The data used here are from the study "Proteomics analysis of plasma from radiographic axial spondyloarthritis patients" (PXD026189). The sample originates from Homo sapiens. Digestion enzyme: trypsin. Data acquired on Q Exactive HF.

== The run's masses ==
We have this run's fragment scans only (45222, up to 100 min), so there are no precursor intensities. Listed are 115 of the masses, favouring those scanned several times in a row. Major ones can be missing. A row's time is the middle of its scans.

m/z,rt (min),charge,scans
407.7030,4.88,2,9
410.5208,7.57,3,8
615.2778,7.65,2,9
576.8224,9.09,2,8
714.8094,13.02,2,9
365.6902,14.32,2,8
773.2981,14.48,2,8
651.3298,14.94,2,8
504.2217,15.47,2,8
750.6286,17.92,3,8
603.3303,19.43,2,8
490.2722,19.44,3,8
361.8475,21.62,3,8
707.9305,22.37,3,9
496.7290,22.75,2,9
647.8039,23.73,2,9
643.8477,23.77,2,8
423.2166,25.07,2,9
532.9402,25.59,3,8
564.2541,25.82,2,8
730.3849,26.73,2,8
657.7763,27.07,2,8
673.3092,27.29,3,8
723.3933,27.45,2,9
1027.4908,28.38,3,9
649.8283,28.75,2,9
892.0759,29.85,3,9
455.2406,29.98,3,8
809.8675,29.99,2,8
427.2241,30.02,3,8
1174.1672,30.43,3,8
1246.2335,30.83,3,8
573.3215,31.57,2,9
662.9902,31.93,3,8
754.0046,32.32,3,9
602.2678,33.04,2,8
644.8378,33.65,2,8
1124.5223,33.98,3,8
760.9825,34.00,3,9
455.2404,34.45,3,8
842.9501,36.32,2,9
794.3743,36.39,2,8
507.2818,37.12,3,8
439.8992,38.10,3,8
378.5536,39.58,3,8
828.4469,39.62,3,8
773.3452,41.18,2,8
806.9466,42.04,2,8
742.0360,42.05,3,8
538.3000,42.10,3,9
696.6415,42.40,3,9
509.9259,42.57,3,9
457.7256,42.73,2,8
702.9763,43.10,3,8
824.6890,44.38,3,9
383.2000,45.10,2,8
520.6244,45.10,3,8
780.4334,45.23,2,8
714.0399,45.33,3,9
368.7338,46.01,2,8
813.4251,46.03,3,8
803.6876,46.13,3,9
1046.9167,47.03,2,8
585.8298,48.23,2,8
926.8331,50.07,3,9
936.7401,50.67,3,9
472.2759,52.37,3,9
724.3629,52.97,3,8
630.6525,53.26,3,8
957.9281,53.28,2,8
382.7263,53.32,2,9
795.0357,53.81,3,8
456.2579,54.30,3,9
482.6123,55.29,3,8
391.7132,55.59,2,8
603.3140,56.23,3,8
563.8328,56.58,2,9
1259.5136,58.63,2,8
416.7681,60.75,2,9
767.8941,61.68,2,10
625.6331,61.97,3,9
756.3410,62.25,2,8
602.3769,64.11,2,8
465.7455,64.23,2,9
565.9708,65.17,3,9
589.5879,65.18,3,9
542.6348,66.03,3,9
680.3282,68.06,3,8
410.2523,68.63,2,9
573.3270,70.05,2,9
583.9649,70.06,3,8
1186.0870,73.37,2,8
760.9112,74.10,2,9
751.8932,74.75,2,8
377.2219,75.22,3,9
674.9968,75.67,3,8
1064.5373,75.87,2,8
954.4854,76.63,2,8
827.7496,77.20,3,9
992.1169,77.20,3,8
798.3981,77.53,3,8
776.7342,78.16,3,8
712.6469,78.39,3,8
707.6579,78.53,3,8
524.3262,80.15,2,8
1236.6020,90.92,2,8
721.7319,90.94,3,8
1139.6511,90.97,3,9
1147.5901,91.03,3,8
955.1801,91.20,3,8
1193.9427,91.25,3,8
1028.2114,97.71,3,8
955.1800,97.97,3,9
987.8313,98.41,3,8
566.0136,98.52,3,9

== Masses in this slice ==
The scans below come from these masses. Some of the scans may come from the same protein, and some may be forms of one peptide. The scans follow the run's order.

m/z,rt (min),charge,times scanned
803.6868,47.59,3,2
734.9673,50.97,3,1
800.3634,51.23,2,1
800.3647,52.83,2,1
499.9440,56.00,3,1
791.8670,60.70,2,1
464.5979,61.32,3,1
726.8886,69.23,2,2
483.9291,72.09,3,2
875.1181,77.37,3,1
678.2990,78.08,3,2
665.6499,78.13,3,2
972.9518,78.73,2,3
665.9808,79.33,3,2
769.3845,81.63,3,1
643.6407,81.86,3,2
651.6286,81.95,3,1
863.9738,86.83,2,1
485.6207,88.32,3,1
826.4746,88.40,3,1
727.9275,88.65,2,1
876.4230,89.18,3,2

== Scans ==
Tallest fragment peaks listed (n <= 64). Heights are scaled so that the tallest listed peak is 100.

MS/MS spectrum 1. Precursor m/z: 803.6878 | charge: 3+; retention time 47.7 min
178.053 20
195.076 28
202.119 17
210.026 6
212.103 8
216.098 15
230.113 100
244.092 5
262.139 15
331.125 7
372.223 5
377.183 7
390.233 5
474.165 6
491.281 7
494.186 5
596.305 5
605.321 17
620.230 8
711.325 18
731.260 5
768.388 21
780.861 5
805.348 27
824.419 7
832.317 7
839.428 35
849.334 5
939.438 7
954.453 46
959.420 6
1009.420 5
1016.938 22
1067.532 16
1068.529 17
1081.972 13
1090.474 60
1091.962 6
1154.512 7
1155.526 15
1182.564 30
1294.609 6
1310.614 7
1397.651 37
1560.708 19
Possible identities: {"TQFN[+0.9840]NNEYSQDLDAYNTKDK": 0.85, "TQFNN[+0.9840]NEYSQDLDAYNTKDK": 0.10}
Localization is not certain.
Peak annotations (first sequence): 230.11: b2, 1090.47: y18^2, 954.45: y8, 1397.65: y12, 839.43: y7, 1182.56: y10, 1016.94: y17^2, 768.39: y6, 1560.71: y13, 1068.53: y9 iso1, 202.12: a2, 605.32: y5, 1067.53: y9, 216.10: internal-SQ, 262.14: y2, 1081.97: y18-17^2, 212.10: b2-18, 1154.51: y19^2, 331.13: internal-SQD, 491.28: y4, 377.18: b3, 832.32: b7-17, 1310.61: y11, 959.42: y16^2, 780.86: y13^2, 244.09: internal-NE, 390.23: y3, 372.22: y3-18, 494.19: internal-NEYS, 849.33: b7

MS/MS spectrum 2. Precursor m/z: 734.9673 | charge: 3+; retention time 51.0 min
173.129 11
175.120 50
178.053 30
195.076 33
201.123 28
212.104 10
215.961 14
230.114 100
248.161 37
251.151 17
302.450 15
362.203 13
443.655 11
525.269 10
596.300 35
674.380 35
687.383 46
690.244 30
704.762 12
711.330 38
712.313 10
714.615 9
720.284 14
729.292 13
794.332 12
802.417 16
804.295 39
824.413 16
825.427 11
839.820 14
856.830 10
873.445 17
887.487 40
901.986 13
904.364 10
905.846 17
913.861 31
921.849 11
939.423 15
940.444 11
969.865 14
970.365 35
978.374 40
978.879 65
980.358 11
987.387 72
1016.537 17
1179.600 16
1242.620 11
Compared with scan 1, this peptide measures about 206.16 Da lighter. Recurring here: that scan's b2. Shifted by that mass, divided by the ion's charge: scan 1's y17^2 to 913.86 (y15^2 here), y18^2 to 987.39 (y16^2 here).
Possible identities: {"TQFNNNEYSQDLDAYNTK with a calcium ion in place of two protons (+37.947 Da) (unlocalised)": 0.90}
Peak annotations: 230.11: b2, 987.39: y16^2, 978.88: y16-17^2, 978.37: y16-18^2, 711.33: y6, 248.16: y2, 596.30: y5, 913.86: y15^2, 824.41: y7, 729.29: prec-17^3, 362.20: y3, 525.27: y4, 856.83: y14^2, 212.10: b2-18

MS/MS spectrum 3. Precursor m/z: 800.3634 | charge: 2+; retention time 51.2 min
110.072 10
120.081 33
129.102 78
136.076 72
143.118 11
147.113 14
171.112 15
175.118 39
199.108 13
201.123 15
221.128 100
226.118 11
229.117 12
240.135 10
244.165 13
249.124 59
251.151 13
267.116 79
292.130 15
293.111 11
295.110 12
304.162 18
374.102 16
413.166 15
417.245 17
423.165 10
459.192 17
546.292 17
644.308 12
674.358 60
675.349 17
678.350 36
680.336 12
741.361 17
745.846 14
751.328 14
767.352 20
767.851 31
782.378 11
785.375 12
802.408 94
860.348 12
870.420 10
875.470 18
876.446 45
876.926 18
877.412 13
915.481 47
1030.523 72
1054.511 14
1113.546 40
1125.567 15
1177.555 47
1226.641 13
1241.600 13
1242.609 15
Possible identities: {"MYQM[+15.9949]DIQQELQ[+0.9840]R": 0.99}
Peak annotations: 802.41: y6, 267.12: a2, 136.08: Y immonium, 1030.52: y8, 674.36: y5, 1177.56: y9, 915.48: y7, 175.12: y1, 304.16: y2, 417.25: y3, 546.29: y4, 201.12: internal-DI-28, 292.13: internal-YQ, 644.31: y10-18^2, 785.38: y6-17, 229.12: internal-DI, 295.11: b2, 423.17: b3

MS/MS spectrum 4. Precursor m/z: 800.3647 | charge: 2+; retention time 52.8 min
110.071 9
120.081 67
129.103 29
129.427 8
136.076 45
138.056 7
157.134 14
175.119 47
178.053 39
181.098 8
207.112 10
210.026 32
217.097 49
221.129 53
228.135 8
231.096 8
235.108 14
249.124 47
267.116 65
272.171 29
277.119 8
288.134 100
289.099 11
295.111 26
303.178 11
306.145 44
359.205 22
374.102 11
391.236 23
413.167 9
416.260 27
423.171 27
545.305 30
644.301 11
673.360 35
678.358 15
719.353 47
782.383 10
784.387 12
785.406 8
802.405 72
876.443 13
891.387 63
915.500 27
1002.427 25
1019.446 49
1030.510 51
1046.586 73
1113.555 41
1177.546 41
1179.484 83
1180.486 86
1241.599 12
The same precursor as scan 3, but 2 min later. A modification may sit on another residue here, which would move the fragments between the two sites. Shared peaks include scan 3's b2, b3, y1, y6, y7, y8 and y9.
Possible identities: {"MYQM[+15.9949]DIQ[+0.9840]QELQR": 0.95}
Peak annotations: 802.41: y6, 267.12: a2, 1030.51: y8, 175.12: y1, 136.08: Y immonium, 1177.55: y9, 1113.56: y9-64, 673.36: y5, 545.31: y4, 423.17: b3, 416.26: y3, 915.50: y7, 295.11: b2, 784.39: y6-18, 644.30: y10-18^2, 303.18: y2

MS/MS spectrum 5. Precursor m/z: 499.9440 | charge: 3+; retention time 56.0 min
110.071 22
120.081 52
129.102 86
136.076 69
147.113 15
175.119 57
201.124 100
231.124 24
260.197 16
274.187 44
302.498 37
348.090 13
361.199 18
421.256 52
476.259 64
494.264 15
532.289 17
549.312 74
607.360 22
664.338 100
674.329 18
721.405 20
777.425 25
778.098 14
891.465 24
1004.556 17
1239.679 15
Possible identities: {"N[+0.9840]LKHINIDQFVR": 0.98}
Peak annotations: 664.34: y5, 201.12: a2, 549.31: y4, 476.26: b4-18, 175.12: y1, 421.26: y3, 120.08: F immonium, 274.19: y2, 777.43: y6, 891.47: y7, 110.07: H immonium, 607.36: b5, 721.41: b6, 361.20: b6^2, 1004.56: y8, 532.29: y4-17, 494.26: b4

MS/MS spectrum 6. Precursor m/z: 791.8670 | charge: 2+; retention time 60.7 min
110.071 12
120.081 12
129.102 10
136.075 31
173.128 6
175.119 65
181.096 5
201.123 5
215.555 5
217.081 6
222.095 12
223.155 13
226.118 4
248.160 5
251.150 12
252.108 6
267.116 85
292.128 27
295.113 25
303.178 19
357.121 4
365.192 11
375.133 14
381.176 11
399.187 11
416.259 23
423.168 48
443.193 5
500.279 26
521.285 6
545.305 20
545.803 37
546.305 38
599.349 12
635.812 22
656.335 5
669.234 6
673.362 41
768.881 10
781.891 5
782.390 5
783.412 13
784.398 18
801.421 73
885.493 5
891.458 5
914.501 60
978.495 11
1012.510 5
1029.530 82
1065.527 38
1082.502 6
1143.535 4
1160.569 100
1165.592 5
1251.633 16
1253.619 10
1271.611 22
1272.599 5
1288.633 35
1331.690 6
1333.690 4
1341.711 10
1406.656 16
Against scan 3, this peptide measures about 16.99 Da lighter. Shared peaks include scan 3's b2, b3 and y1. Shifted by that mass: that scan's y9 to 1160.57.
Possible identities: {"MYQMDIQQELQR": 0.90}
Peak annotations: 1160.57: y9, 267.12: a2, 1029.53: y8, 801.42: y6, 175.12: y1, 914.50: y7, 423.17: b3, 673.36: y5, 1288.63: y10, 136.08: Y immonium, 292.13: internal-YQ, 295.11: b2, 416.26: y3, 1271.61: y10-17, 635.81: y10-18^2, 545.31: y4, 303.18: y2, 784.40: y6-17, 375.13: internal-QMD, 783.41: y6-18, 669.23: b5, 656.34: y5-17, 1012.51: y8-17, 1143.54: y9-17

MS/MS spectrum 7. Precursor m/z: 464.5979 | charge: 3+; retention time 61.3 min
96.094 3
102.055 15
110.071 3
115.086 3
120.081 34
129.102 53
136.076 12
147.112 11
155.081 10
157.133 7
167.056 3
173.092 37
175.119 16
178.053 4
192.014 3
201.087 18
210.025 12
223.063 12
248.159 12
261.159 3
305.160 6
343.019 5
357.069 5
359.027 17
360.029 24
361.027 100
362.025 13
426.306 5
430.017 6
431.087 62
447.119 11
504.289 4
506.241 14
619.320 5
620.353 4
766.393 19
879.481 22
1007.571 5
Possible identities: {"AEALKLFLEETK": 0.99}
Peak annotations: 129.10: y1-18, 173.09: a2, 120.08: F immonium, 879.48: y7, 766.39: y6, 201.09: b2, 102.06: E immonium, 506.24: y4, 248.16: y2, 147.11: y1, 426.31: internal-ALKL, 619.32: y5, 1007.57: y8, 504.29: y8^2

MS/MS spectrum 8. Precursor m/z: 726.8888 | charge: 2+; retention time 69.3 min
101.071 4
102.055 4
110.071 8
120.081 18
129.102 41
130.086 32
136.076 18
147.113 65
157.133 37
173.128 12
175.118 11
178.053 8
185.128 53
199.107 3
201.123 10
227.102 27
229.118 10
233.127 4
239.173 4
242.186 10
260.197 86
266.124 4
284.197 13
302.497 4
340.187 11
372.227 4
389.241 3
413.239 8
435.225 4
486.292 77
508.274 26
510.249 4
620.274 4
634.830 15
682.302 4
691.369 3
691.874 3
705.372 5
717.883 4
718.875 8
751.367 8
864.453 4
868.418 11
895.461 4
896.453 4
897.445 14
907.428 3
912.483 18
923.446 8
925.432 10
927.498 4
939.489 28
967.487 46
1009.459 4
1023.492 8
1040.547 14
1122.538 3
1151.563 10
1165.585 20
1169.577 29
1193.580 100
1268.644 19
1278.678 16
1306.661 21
Possible identities: unidentified

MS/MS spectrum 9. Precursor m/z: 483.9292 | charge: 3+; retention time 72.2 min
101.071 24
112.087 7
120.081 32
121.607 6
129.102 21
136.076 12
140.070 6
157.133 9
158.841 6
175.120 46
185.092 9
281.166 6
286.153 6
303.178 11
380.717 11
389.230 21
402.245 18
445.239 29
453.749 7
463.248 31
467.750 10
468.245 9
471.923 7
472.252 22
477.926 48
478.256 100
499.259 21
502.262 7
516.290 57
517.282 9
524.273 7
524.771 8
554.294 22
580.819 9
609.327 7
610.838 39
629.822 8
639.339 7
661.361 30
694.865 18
Possible identities: {"QTIIVVLENVQR and a calcium ion in place of two protons (+37.947 Da), position not fixed by the fragments": 0.90}
Peak annotations: 478.26: prec-17^3, 516.29: y4, 477.93: prec-18^3, 175.12: y1, 610.84: y10^2, 661.36: y11^2, 101.07: a1, 554.29: y9^2, 499.26: y4-17, 402.25: y3, 303.18: y2, 112.09: R-17 immonium, 286.15: y2-17

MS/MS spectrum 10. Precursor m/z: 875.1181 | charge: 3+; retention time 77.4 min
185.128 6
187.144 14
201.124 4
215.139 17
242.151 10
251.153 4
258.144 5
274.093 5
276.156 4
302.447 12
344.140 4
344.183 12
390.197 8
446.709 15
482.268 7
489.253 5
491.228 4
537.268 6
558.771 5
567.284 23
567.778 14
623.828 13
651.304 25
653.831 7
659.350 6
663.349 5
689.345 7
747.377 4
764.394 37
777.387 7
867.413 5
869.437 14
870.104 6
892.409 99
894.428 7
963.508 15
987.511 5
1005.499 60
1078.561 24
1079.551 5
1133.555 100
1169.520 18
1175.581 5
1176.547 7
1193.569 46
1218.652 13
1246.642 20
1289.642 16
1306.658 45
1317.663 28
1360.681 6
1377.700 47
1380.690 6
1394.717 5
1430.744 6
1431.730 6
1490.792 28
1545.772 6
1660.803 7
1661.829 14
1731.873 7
Possible identities: {"YRITENDIQIALDDAKINFNEK": 0.99}
Peak annotations: 1133.56: b9, 892.41: b7, 1005.50: b8, 1377.70: y12, 1193.57: y10, 1306.66: y11, 764.39: y6, 1317.66: b11, 1490.79: y13, 651.30: y5, 1078.56: y9, 567.28: b9^2, 1246.64: b10, 215.14: internal-IT, 1289.64: y11-17, 446.71: b7^2, 963.51: y8, 187.14: internal-IT-28, 869.44: prec-17^3, 1218.65: a10, 623.83: b10^2, 344.18: internal-ITE, 242.15: internal-IQ, 390.20: y3, 1731.87: b15, 777.39: b6, 689.35: y12^2, 1660.80: b14, 482.27: y8^2, 653.83: y11^2, 1176.55: y10-17, 1360.68: y12-17, 1430.74: b12, 537.27: y4, 1545.77: b13, 659.35: b11^2, 185.13: internal-IA, 663.35: b5, 1175.58: y10-18, 258.14: y2-18, 558.77: b9-17^2, 747.38: y6-17, 276.16: y2

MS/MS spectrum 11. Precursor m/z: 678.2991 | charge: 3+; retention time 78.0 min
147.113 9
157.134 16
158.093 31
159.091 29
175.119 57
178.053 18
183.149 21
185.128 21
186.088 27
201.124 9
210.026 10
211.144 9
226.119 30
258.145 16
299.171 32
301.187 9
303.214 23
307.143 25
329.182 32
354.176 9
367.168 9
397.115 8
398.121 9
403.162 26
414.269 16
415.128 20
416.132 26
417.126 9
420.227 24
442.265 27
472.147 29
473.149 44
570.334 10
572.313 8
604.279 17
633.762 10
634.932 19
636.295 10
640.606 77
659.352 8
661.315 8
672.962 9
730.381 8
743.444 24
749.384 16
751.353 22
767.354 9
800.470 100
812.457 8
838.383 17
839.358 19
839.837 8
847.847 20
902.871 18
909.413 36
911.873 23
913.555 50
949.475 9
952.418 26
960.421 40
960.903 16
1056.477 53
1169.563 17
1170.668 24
Possible identities: none found

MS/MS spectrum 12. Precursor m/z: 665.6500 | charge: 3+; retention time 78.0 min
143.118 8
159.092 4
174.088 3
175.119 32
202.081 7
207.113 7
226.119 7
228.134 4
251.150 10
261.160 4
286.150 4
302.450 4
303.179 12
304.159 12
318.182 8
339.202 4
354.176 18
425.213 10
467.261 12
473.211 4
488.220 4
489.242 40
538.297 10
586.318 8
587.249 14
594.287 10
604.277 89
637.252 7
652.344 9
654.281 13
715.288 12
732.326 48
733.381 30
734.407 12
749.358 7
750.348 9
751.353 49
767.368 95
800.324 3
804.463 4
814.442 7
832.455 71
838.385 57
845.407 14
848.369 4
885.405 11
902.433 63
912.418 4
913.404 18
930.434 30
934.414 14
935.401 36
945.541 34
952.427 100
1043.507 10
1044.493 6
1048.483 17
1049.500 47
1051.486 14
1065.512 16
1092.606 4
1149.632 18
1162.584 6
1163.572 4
Possible identities: {"LPQQANDYLNSFNWER": 0.99}
Peak annotations: 952.43: y7, 767.37: b7, 604.28: y4, 902.43: a8, 838.39: y6, 751.35: y5, 935.40: y7-17, 175.12: y1, 930.43: b8, 354.18: internal-PQQ, 913.40: b8-17, 1048.48: y8-17, 1065.51: y8, 934.41: y7-18, 654.28: internal-PQQAND, 467.26: b4, 304.16: y2, 425.21: internal-PQQA, 538.30: b5, 1043.51: b9, 652.34: b6, 750.35: b7-17, 226.12: internal-PQ, 749.36: b7-18, 202.08: internal-NS, 286.15: y2-18, 228.13: internal-LN, 912.42: b8-18, 473.21: y3-17, 159.09: W immonium, 339.20: b3, 174.09: internal-NS-28

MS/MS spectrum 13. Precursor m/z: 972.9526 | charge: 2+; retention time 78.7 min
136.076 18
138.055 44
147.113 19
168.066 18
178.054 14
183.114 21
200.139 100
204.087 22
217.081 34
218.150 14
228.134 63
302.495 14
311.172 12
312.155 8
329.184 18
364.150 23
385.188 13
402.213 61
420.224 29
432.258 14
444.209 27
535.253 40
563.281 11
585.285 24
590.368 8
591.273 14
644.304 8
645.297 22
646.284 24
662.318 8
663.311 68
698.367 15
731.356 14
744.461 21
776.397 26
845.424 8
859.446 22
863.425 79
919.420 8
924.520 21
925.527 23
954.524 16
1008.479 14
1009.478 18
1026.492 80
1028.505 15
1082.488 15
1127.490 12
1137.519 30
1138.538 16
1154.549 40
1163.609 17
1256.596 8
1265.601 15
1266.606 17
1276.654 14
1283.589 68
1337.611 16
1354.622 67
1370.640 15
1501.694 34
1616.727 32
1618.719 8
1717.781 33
Possible identities: {"NLTDFAEQYSIQDW[+15.9949]AK": 0.90}
Peak annotations: 200.14: a2, 1026.49: y8, 863.43: y7, 663.31: y5, 1283.59: y10, 1354.62: y11, 228.13: b2, 402.21: y3-18, 535.25: y4, 1154.55: y9, 217.08: internal-TD, 1501.69: y12, 1717.78: y14, 1616.73: y13, 1137.52: y9-17, 420.22: y3, 444.21: b4, 776.40: y6, 646.28: y5-17, 364.15: internal-TDF, 645.30: b6-17, 147.11: y1, 329.18: b3, 136.08: Y immonium, 1337.61: y11-17, 1082.49: b9, 591.27: b5, 218.15: y2, 1008.48: y8-18, 311.17: b3-18, 563.28: a5, 312.16: b3-17, 662.32: b6, 919.42: b8, 644.30: b6-18, 845.42: y7-18

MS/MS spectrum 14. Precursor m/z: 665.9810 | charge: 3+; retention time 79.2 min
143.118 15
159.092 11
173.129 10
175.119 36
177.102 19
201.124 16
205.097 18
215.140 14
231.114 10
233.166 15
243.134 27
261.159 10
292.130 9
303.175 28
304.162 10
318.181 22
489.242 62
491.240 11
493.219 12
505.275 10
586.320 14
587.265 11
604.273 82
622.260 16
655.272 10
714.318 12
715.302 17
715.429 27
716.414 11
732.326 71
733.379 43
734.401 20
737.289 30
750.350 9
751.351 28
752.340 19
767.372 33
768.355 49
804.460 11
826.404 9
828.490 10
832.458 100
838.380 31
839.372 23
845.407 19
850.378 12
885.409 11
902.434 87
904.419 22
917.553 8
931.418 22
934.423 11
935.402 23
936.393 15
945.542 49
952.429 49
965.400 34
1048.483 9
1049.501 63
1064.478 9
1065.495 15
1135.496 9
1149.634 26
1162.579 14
Possible identities: {"LPQQ[+0.9840]ANDYLNSFNWER": 0.30, "LPQ[+0.9840]QANDYLNSFNWER": 0.30, "LPQQAN[+0.9840]DYLNSFNWER": 0.25, "LPQQANDYLNSFNWER via the M+1 peak": 0.15}
Peak annotations (first sequence): 768.36: b7, 952.43: y7, 175.12: y1, 838.38: y6, 751.35: y5, 935.40: y7-17, 931.42: b8, 1065.50: y8, 587.27: y4-17, 934.42: y7-18, 159.09: W immonium, 304.16: y2, 655.27: internal-PQQ[+0.9840]AND, 1048.48: y8-17, 750.35: b7-18

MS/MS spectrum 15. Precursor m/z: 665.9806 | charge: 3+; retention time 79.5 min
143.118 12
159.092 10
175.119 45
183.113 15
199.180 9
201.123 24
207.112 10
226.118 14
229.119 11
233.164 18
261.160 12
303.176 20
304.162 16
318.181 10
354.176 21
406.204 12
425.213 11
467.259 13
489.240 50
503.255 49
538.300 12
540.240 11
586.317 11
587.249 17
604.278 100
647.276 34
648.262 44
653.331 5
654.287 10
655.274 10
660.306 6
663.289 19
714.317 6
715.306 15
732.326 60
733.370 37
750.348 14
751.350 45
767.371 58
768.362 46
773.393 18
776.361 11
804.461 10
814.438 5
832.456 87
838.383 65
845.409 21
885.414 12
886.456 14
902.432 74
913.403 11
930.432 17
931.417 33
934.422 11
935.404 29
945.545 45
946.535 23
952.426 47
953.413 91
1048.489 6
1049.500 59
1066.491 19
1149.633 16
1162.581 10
Against scan 12, this peptide measures about 0.99 Da heavier. Shared peaks include scan 12's b5, b7, b8, y1, y2, y4, y5 and y6. Shifted by that mass: scan 12's y7 to 953.41, y8 to 1066.49.
Possible identities: {"LPQQANDYLN[+0.9840]SFNWER": 0.60, "LPQQANDYLNSFNWER via the M+1 peak": 0.15, "LPQQAN[+0.9840]DYLNSFNWER": 0.15}
Peak annotations (first sequence): 604.28: y4, 953.41: y7, 902.43: a8, 838.38: y6, 767.37: b7, 751.35: y5, 175.12: y1, 935.40: y7-18, 354.18: internal-PQQ, 1066.49: y8, 587.25: y4-17, 930.43: b8, 304.16: y2, 750.35: b7-17, 467.26: b4, 538.30: b5, 425.21: internal-PQQA, 913.40: b8-17, 159.09: W immonium, 654.29: internal-PQQAND, 1048.49: y8-18, 660.31: prec-17^3

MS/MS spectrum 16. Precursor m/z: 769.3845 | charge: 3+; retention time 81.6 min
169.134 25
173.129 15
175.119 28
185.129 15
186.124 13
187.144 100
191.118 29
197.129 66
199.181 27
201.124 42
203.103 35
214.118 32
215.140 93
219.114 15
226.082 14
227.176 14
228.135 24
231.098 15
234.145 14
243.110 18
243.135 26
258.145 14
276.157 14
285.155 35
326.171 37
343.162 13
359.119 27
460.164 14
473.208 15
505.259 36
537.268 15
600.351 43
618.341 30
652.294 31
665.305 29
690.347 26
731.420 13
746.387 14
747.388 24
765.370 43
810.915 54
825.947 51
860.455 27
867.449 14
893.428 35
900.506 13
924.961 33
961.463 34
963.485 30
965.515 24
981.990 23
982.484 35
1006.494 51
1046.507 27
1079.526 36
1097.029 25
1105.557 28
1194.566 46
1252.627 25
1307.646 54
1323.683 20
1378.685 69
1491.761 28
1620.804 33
Possible identities: {"ITENDIQ[+0.9840]IALDDAKIN[+0.9840]FNEK": 0.95, "ITENDIQ[+0.9840]IALDDAKINFN[+0.9840]EK": 0.05}
Localization is not certain.
Peak annotations (first sequence): 187.14: a2, 215.14: b2, 1378.69: y12, 197.13: b2-18, 810.92: y14^2, 1307.65: y11, 1194.57: y10, 765.37: y6, 326.17: b3-18, 1079.53: y9, 203.10: internal-TE-28, 982.48: b9-17, 924.96: y16^2, 1620.80: y14, 652.29: y5, 1491.76: y13, 359.12: internal-END, 1046.51: y18^2, 243.14: internal-IQ[+0.9840], 1097.03: y19^2, 981.99: y17^2, 231.10: internal-TE, 185.13: internal-IA, 537.27: y4, 258.15: y2-18, 276.16: y2, 460.16: internal-TEND, 746.39: y13^2, 867.45: y15^2, 343.16: internal-NDI

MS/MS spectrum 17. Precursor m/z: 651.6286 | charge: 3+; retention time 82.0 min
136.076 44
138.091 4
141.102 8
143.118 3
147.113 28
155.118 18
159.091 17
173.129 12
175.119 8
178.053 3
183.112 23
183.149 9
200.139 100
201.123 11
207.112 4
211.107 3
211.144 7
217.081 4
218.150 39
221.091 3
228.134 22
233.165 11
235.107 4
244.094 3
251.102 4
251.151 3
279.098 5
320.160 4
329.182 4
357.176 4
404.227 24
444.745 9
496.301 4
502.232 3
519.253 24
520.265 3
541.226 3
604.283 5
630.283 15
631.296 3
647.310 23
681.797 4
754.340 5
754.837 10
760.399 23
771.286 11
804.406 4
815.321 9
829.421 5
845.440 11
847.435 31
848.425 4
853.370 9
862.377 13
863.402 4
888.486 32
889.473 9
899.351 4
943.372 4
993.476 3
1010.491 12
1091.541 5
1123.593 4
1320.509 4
Against scan 13, this peptide measures about 7.97 Da heavier. Shared peaks include scan 13's b2, b3, y1 and y2.
Possible identities: {"NLTDFAEQYSIQDWAK and an aluminium ion in place of three protons (+23.958 Da), position not fixed by the fragments": 0.90}
Peak annotations: 200.14: a2, 136.08: Y immonium, 218.15: y2, 847.44: y7, 147.11: y1, 519.25: y4, 404.23: y3, 760.40: y6, 647.31: y5, 228.13: b2, 159.09: W immonium, 630.28: y5-17, 1010.49: y8, 201.12: y2-17, 815.32: b7, 829.42: y7-18, 329.18: b3, 251.10: internal-YS, 357.18: internal-IQD, 681.80: y11^2, 217.08: internal-TD, 943.37: b8, 244.09: internal-QD, 211.11: b2-17, 502.23: y4-17

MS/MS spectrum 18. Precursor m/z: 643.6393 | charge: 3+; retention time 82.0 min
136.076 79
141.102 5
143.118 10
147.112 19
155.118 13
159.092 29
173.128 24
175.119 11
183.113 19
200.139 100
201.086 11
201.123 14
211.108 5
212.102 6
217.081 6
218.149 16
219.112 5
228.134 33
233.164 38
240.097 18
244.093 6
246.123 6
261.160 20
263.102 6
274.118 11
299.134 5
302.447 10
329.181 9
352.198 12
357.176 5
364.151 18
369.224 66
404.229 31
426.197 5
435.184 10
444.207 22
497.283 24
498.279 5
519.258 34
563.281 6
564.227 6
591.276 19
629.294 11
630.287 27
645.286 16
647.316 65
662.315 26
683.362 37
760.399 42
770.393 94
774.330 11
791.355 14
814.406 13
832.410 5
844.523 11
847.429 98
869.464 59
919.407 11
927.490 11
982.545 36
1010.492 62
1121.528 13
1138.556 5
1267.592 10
Against scan 13, the neutral mass is about 15.99 Da lighter. Recurring here: that scan's b2, b3, b4, b5, b6, b8, y1 and y2. Shifted by that mass: scan 13's y3 to 404.23, y4 to 519.26, y5 to 647.32, y6 to 760.40, y7 to 847.43.
Possible identities: {"NLTDFAEQYSIQDWAK": 0.99}
Peak annotations: 200.14: a2, 847.43: y7, 136.08: Y immonium, 647.32: y5, 1010.49: y8, 760.40: y6, 519.26: y4, 228.13: b2, 404.23: y3, 159.09: W immonium, 630.29: y5-17, 662.32: b6, 444.21: b4, 591.28: b5, 147.11: y1, 364.15: internal-TDF, 645.29: b6-17, 218.15: y2, 201.12: y2-17, 791.36: b7, 1121.53: y9-17, 919.41: b8, 201.09: internal-AE, 774.33: b7-17, 1267.59: y10, 435.18: internal-TDFA, 329.18: b3, 244.09: internal-QD, 217.08: internal-TD, 563.28: a5, 263.10: internal-DF, 211.11: b2-17, 1138.56: y9, 357.18: internal-IQD, 219.11: internal-FA, 426.20: b4-18
Apparently also in the isolation window: FLATTPNSLLVSWQPPR [z=3] - 175.12: y1, 261.16: b2, 369.22: y3, 497.28: y4, 683.36: y5, 770.39: y6, 869.46: y7, 982.55: y8

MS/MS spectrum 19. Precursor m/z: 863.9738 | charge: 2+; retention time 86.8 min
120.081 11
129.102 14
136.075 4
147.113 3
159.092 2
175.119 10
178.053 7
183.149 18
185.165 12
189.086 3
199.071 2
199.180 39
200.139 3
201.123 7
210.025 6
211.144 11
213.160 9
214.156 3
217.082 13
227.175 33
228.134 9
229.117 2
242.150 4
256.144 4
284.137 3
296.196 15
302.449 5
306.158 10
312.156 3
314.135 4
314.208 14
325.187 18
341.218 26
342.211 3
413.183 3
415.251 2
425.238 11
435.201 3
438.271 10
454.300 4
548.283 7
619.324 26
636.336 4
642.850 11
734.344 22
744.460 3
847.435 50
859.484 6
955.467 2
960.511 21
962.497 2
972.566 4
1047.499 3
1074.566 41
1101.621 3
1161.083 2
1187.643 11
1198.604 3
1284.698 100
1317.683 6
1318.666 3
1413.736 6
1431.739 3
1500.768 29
Possible identities: {"LLSEPINIIDALEMR": 0.99}
Peak annotations: 1284.70: y11, 847.44: y7, 1074.57: y9, 199.18: a2, 227.18: b2, 1500.77: y13, 619.32: y5, 341.22: internal-INI, 734.34: y6, 960.51: y8, 183.15: internal-PI-28, 325.19: internal-PIN, 296.20: b3-18, 314.21: b3, 217.08: internal-SE, 211.14: internal-PI, 1187.64: y10, 642.85: y11^2, 425.24: b4-18, 306.16: y2, 175.12: y1, 438.27: internal-PINI, 228.13: internal-IN, 201.12: internal-LS, 548.28: y4, 1413.74: y12, 314.14: internal-SEP, 454.30: internal-INII, 189.09: internal-SE-28, 200.14: internal-IN-28, 435.20: y3, 229.12: internal-ID, 199.07: internal-SE-18

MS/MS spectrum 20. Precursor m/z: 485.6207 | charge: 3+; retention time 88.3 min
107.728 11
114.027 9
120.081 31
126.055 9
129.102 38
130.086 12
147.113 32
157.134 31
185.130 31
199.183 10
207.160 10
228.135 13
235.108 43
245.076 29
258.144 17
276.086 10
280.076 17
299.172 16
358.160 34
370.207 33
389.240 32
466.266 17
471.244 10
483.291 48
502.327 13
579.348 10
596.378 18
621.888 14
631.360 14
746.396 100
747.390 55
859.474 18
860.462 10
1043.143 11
Possible identities: {"IAIANIIDEIIEK": 0.99}
Peak annotations: 746.40: y6, 483.29: b5, 129.10: y1-18, 358.16: internal-IDE, 370.21: internal-AIAN, 147.11: y1, 389.24: y3, 157.13: a2, 185.13: b2, 245.08: internal-DE, 596.38: b6, 859.47: y7, 466.27: b5-17, 258.14: y2-18, 299.17: internal-IAN, 631.36: y5, 502.33: y4, 228.14: internal-NI, 130.09: y1-17, 579.35: b6-17, 471.24: internal-IIDE

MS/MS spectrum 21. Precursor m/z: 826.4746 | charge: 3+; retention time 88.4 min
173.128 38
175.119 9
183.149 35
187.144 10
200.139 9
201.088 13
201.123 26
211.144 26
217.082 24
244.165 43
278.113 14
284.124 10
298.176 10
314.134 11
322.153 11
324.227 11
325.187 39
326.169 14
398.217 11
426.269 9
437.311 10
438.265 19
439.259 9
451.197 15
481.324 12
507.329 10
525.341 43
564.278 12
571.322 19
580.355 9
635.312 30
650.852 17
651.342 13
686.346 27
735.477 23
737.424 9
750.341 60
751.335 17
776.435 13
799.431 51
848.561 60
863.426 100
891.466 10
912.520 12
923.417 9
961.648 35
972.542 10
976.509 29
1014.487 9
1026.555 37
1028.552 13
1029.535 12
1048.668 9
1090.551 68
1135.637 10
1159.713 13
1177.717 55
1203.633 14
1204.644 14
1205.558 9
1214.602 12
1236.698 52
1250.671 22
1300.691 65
Possible identities: {"SPIKVPLLLSEPINIIDALEM[+15.9949]R": 0.99}
Peak annotations: 863.43: y7, 1090.55: y9, 1300.69: y11, 848.56: b8, 750.34: y6, 1177.72: b11, 1236.70: y11-64, 799.43: y7-64, 525.34: b5, 325.19: internal-PIN, 173.13: internal-LS-28, 1026.56: y18^2, 183.15: internal-PI-28, 961.65: b9, 635.31: y5, 976.51: y8, 686.35: y6-64, 211.14: internal-PI, 201.12: internal-LS, 217.08: internal-SE, 735.48: b7, 571.32: y5-64, 650.85: y11^2, 451.20: y3, 1204.64: y10 iso1, 1203.63: y10, 1159.71: b11-18, 481.32: b9^2, 564.28: y4, 324.23: internal-PLL, 322.15: y2, 314.13: internal-SEP, 437.31: internal-PLLL, 298.18: b3, 507.33: b5-18, 426.27: b4, 1048.67: b10, 580.36: b11-18^2, 175.12: y1

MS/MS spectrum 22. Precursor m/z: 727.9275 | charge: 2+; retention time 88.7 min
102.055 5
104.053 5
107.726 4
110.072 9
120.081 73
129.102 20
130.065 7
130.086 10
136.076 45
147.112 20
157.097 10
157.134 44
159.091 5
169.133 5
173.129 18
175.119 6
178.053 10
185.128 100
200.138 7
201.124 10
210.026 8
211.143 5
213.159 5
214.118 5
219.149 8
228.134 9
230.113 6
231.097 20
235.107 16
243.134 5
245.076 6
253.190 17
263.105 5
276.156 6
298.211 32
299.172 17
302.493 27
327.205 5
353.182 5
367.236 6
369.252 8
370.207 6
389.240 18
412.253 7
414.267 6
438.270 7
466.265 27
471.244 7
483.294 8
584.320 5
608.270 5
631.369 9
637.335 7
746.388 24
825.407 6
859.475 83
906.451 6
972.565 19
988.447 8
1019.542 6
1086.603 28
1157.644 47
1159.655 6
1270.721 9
Same neutral mass as scan 20, at another charge and at about the same time. Recurring here: that scan's b2, b5, y1, y3, y5, y6 and y7.
Possible identities: {"IAIANIIDEIIEK": 0.99}
Peak annotations: 185.13: b2, 859.48: y7, 1157.64: y10, 157.13: a2, 298.21: b3, 1086.60: y9, 466.27: b5-17, 746.39: y6, 129.10: y1-18, 147.11: y1, 972.57: y8, 389.24: y3, 299.17: internal-IAN, 130.09: y1-17, 631.37: y5, 1270.72: y11, 228.13: internal-NI, 369.25: b4, 483.29: b5, 471.24: internal-IIDE, 200.14: internal-NI-28, 412.25: internal-IANI, 245.08: internal-DE, 276.16: y2, 370.21: internal-AIAN, 243.13: internal-EI, 102.06: E immonium

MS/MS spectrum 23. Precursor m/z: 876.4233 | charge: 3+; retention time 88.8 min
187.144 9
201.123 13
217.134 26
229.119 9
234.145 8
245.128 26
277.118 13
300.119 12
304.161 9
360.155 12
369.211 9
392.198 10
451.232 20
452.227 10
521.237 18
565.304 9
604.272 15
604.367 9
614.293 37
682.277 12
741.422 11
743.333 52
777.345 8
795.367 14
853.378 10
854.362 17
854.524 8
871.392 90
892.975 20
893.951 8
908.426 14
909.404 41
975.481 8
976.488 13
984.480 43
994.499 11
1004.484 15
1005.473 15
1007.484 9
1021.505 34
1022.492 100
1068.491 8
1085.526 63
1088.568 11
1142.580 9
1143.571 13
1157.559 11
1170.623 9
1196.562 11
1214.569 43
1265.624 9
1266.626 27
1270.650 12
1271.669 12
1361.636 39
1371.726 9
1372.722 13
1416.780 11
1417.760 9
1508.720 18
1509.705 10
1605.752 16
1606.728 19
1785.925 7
Possible identities: {"N[+0.9840]QDVHSINLPFFETLQEYFER": 0.55, "NQ[+0.9840]DVHSINLPFFETLQEYFER": 0.40}
Localization is not certain.
Peak annotations (first sequence): 1022.49: b9, 871.39: y6, 1085.53: y8, 743.33: y5, 984.48: y7, 1214.57: y9, 909.40: b8, 1361.64: y10, 614.29: y4, 1266.63: b11, 245.13: internal-PF, 217.13: internal-PF-28, 451.23: y3, 521.24: internal-PFFE, 1508.72: y11, 854.36: y6-17, 1605.75: y12, 1005.47: b9-17, 1004.48: b9-18, 908.43: y14-17^2, 795.37: b7, 277.12: internal-FE, 201.12: internal-SI, 682.28: b6, 994.50: a9, 1196.56: y9-18, 452.23: internal-HSIN, 853.38: y6-18, 392.20: internal-PFF, 1007.48: b17^2, 304.16: y2, 777.35: b7-18, 1068.49: y8-17

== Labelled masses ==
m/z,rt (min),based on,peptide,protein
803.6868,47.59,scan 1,TQFN[+0.9840]NNEYSQDLDAYNTKDK (site uncertain),APOB
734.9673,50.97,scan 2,"TQFNNNEYSQDLDAYNTK, carrying a calcium ion in place of two protons (+37.947 Da) at an undetermined site",APOB
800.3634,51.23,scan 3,MYQM[+15.9949]DIQQELQ[+0.9840]R,APOB
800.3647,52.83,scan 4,MYQM[+15.9949]DIQ[+0.9840]QELQR,APOB
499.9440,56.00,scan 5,N[+0.9840]LKHINIDQFVR,APOB
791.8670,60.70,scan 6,MYQMDIQQELQR,APOB
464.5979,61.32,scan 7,AEALKLFLEETK,APOB
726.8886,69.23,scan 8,no label,-
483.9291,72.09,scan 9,QTIIVVLENVQR + a calcium ion in place of two protons (+37.947 Da) (site open),APOB
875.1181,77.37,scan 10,YRITENDIQIALDDAKINFNEK,APOB
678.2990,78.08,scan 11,no label,-
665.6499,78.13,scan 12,LPQQANDYLNSFNWER,APOB
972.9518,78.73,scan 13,NLTDFAEQYSIQDW[+15.9949]AK,APOB
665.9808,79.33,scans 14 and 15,LPQQANDYLN[+0.9840]SFNWER (modification uncertain),APOB
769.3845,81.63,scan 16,ITENDIQ[+0.9840]IALDDAKIN[+0.9840]FNEK (site uncertain),APOB
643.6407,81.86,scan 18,NLTDFAEQYSIQDWAK,APOB
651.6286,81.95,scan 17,NLTDFAEQYSIQDWAK + an aluminium ion in place of three protons (+23.958 Da) (site open),APOB
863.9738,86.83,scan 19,LLSEPINIIDALEMR,APOB
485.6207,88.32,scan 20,IAIANIIDEIIEK,APOB
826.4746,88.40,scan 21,SPIKVPLLLSEPINIIDALEM[+15.9949]R,APOB
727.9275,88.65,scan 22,IAIANIIDEIIEK,APOB
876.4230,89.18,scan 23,N[+0.9840]QDVHSINLPFFETLQEYFER (site uncertain),APOB

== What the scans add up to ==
- Scans 1, 2, 3, 4, 5, 6, 7, 9, 10, 12, 13, 14, 15, 16, 17, 18, 19, 20, 21, 22 and 23: 14 peptides of Apolipoprotein B-100 (APOB, P04114). These scans cover residues 1985-2004, 2022-2043, 2063-2083, 2086-2109, 2118-2133, 2149-2170, 2196-2208, 2463-2474, 2523-2534 and 2560-2575 of its 4563 residues.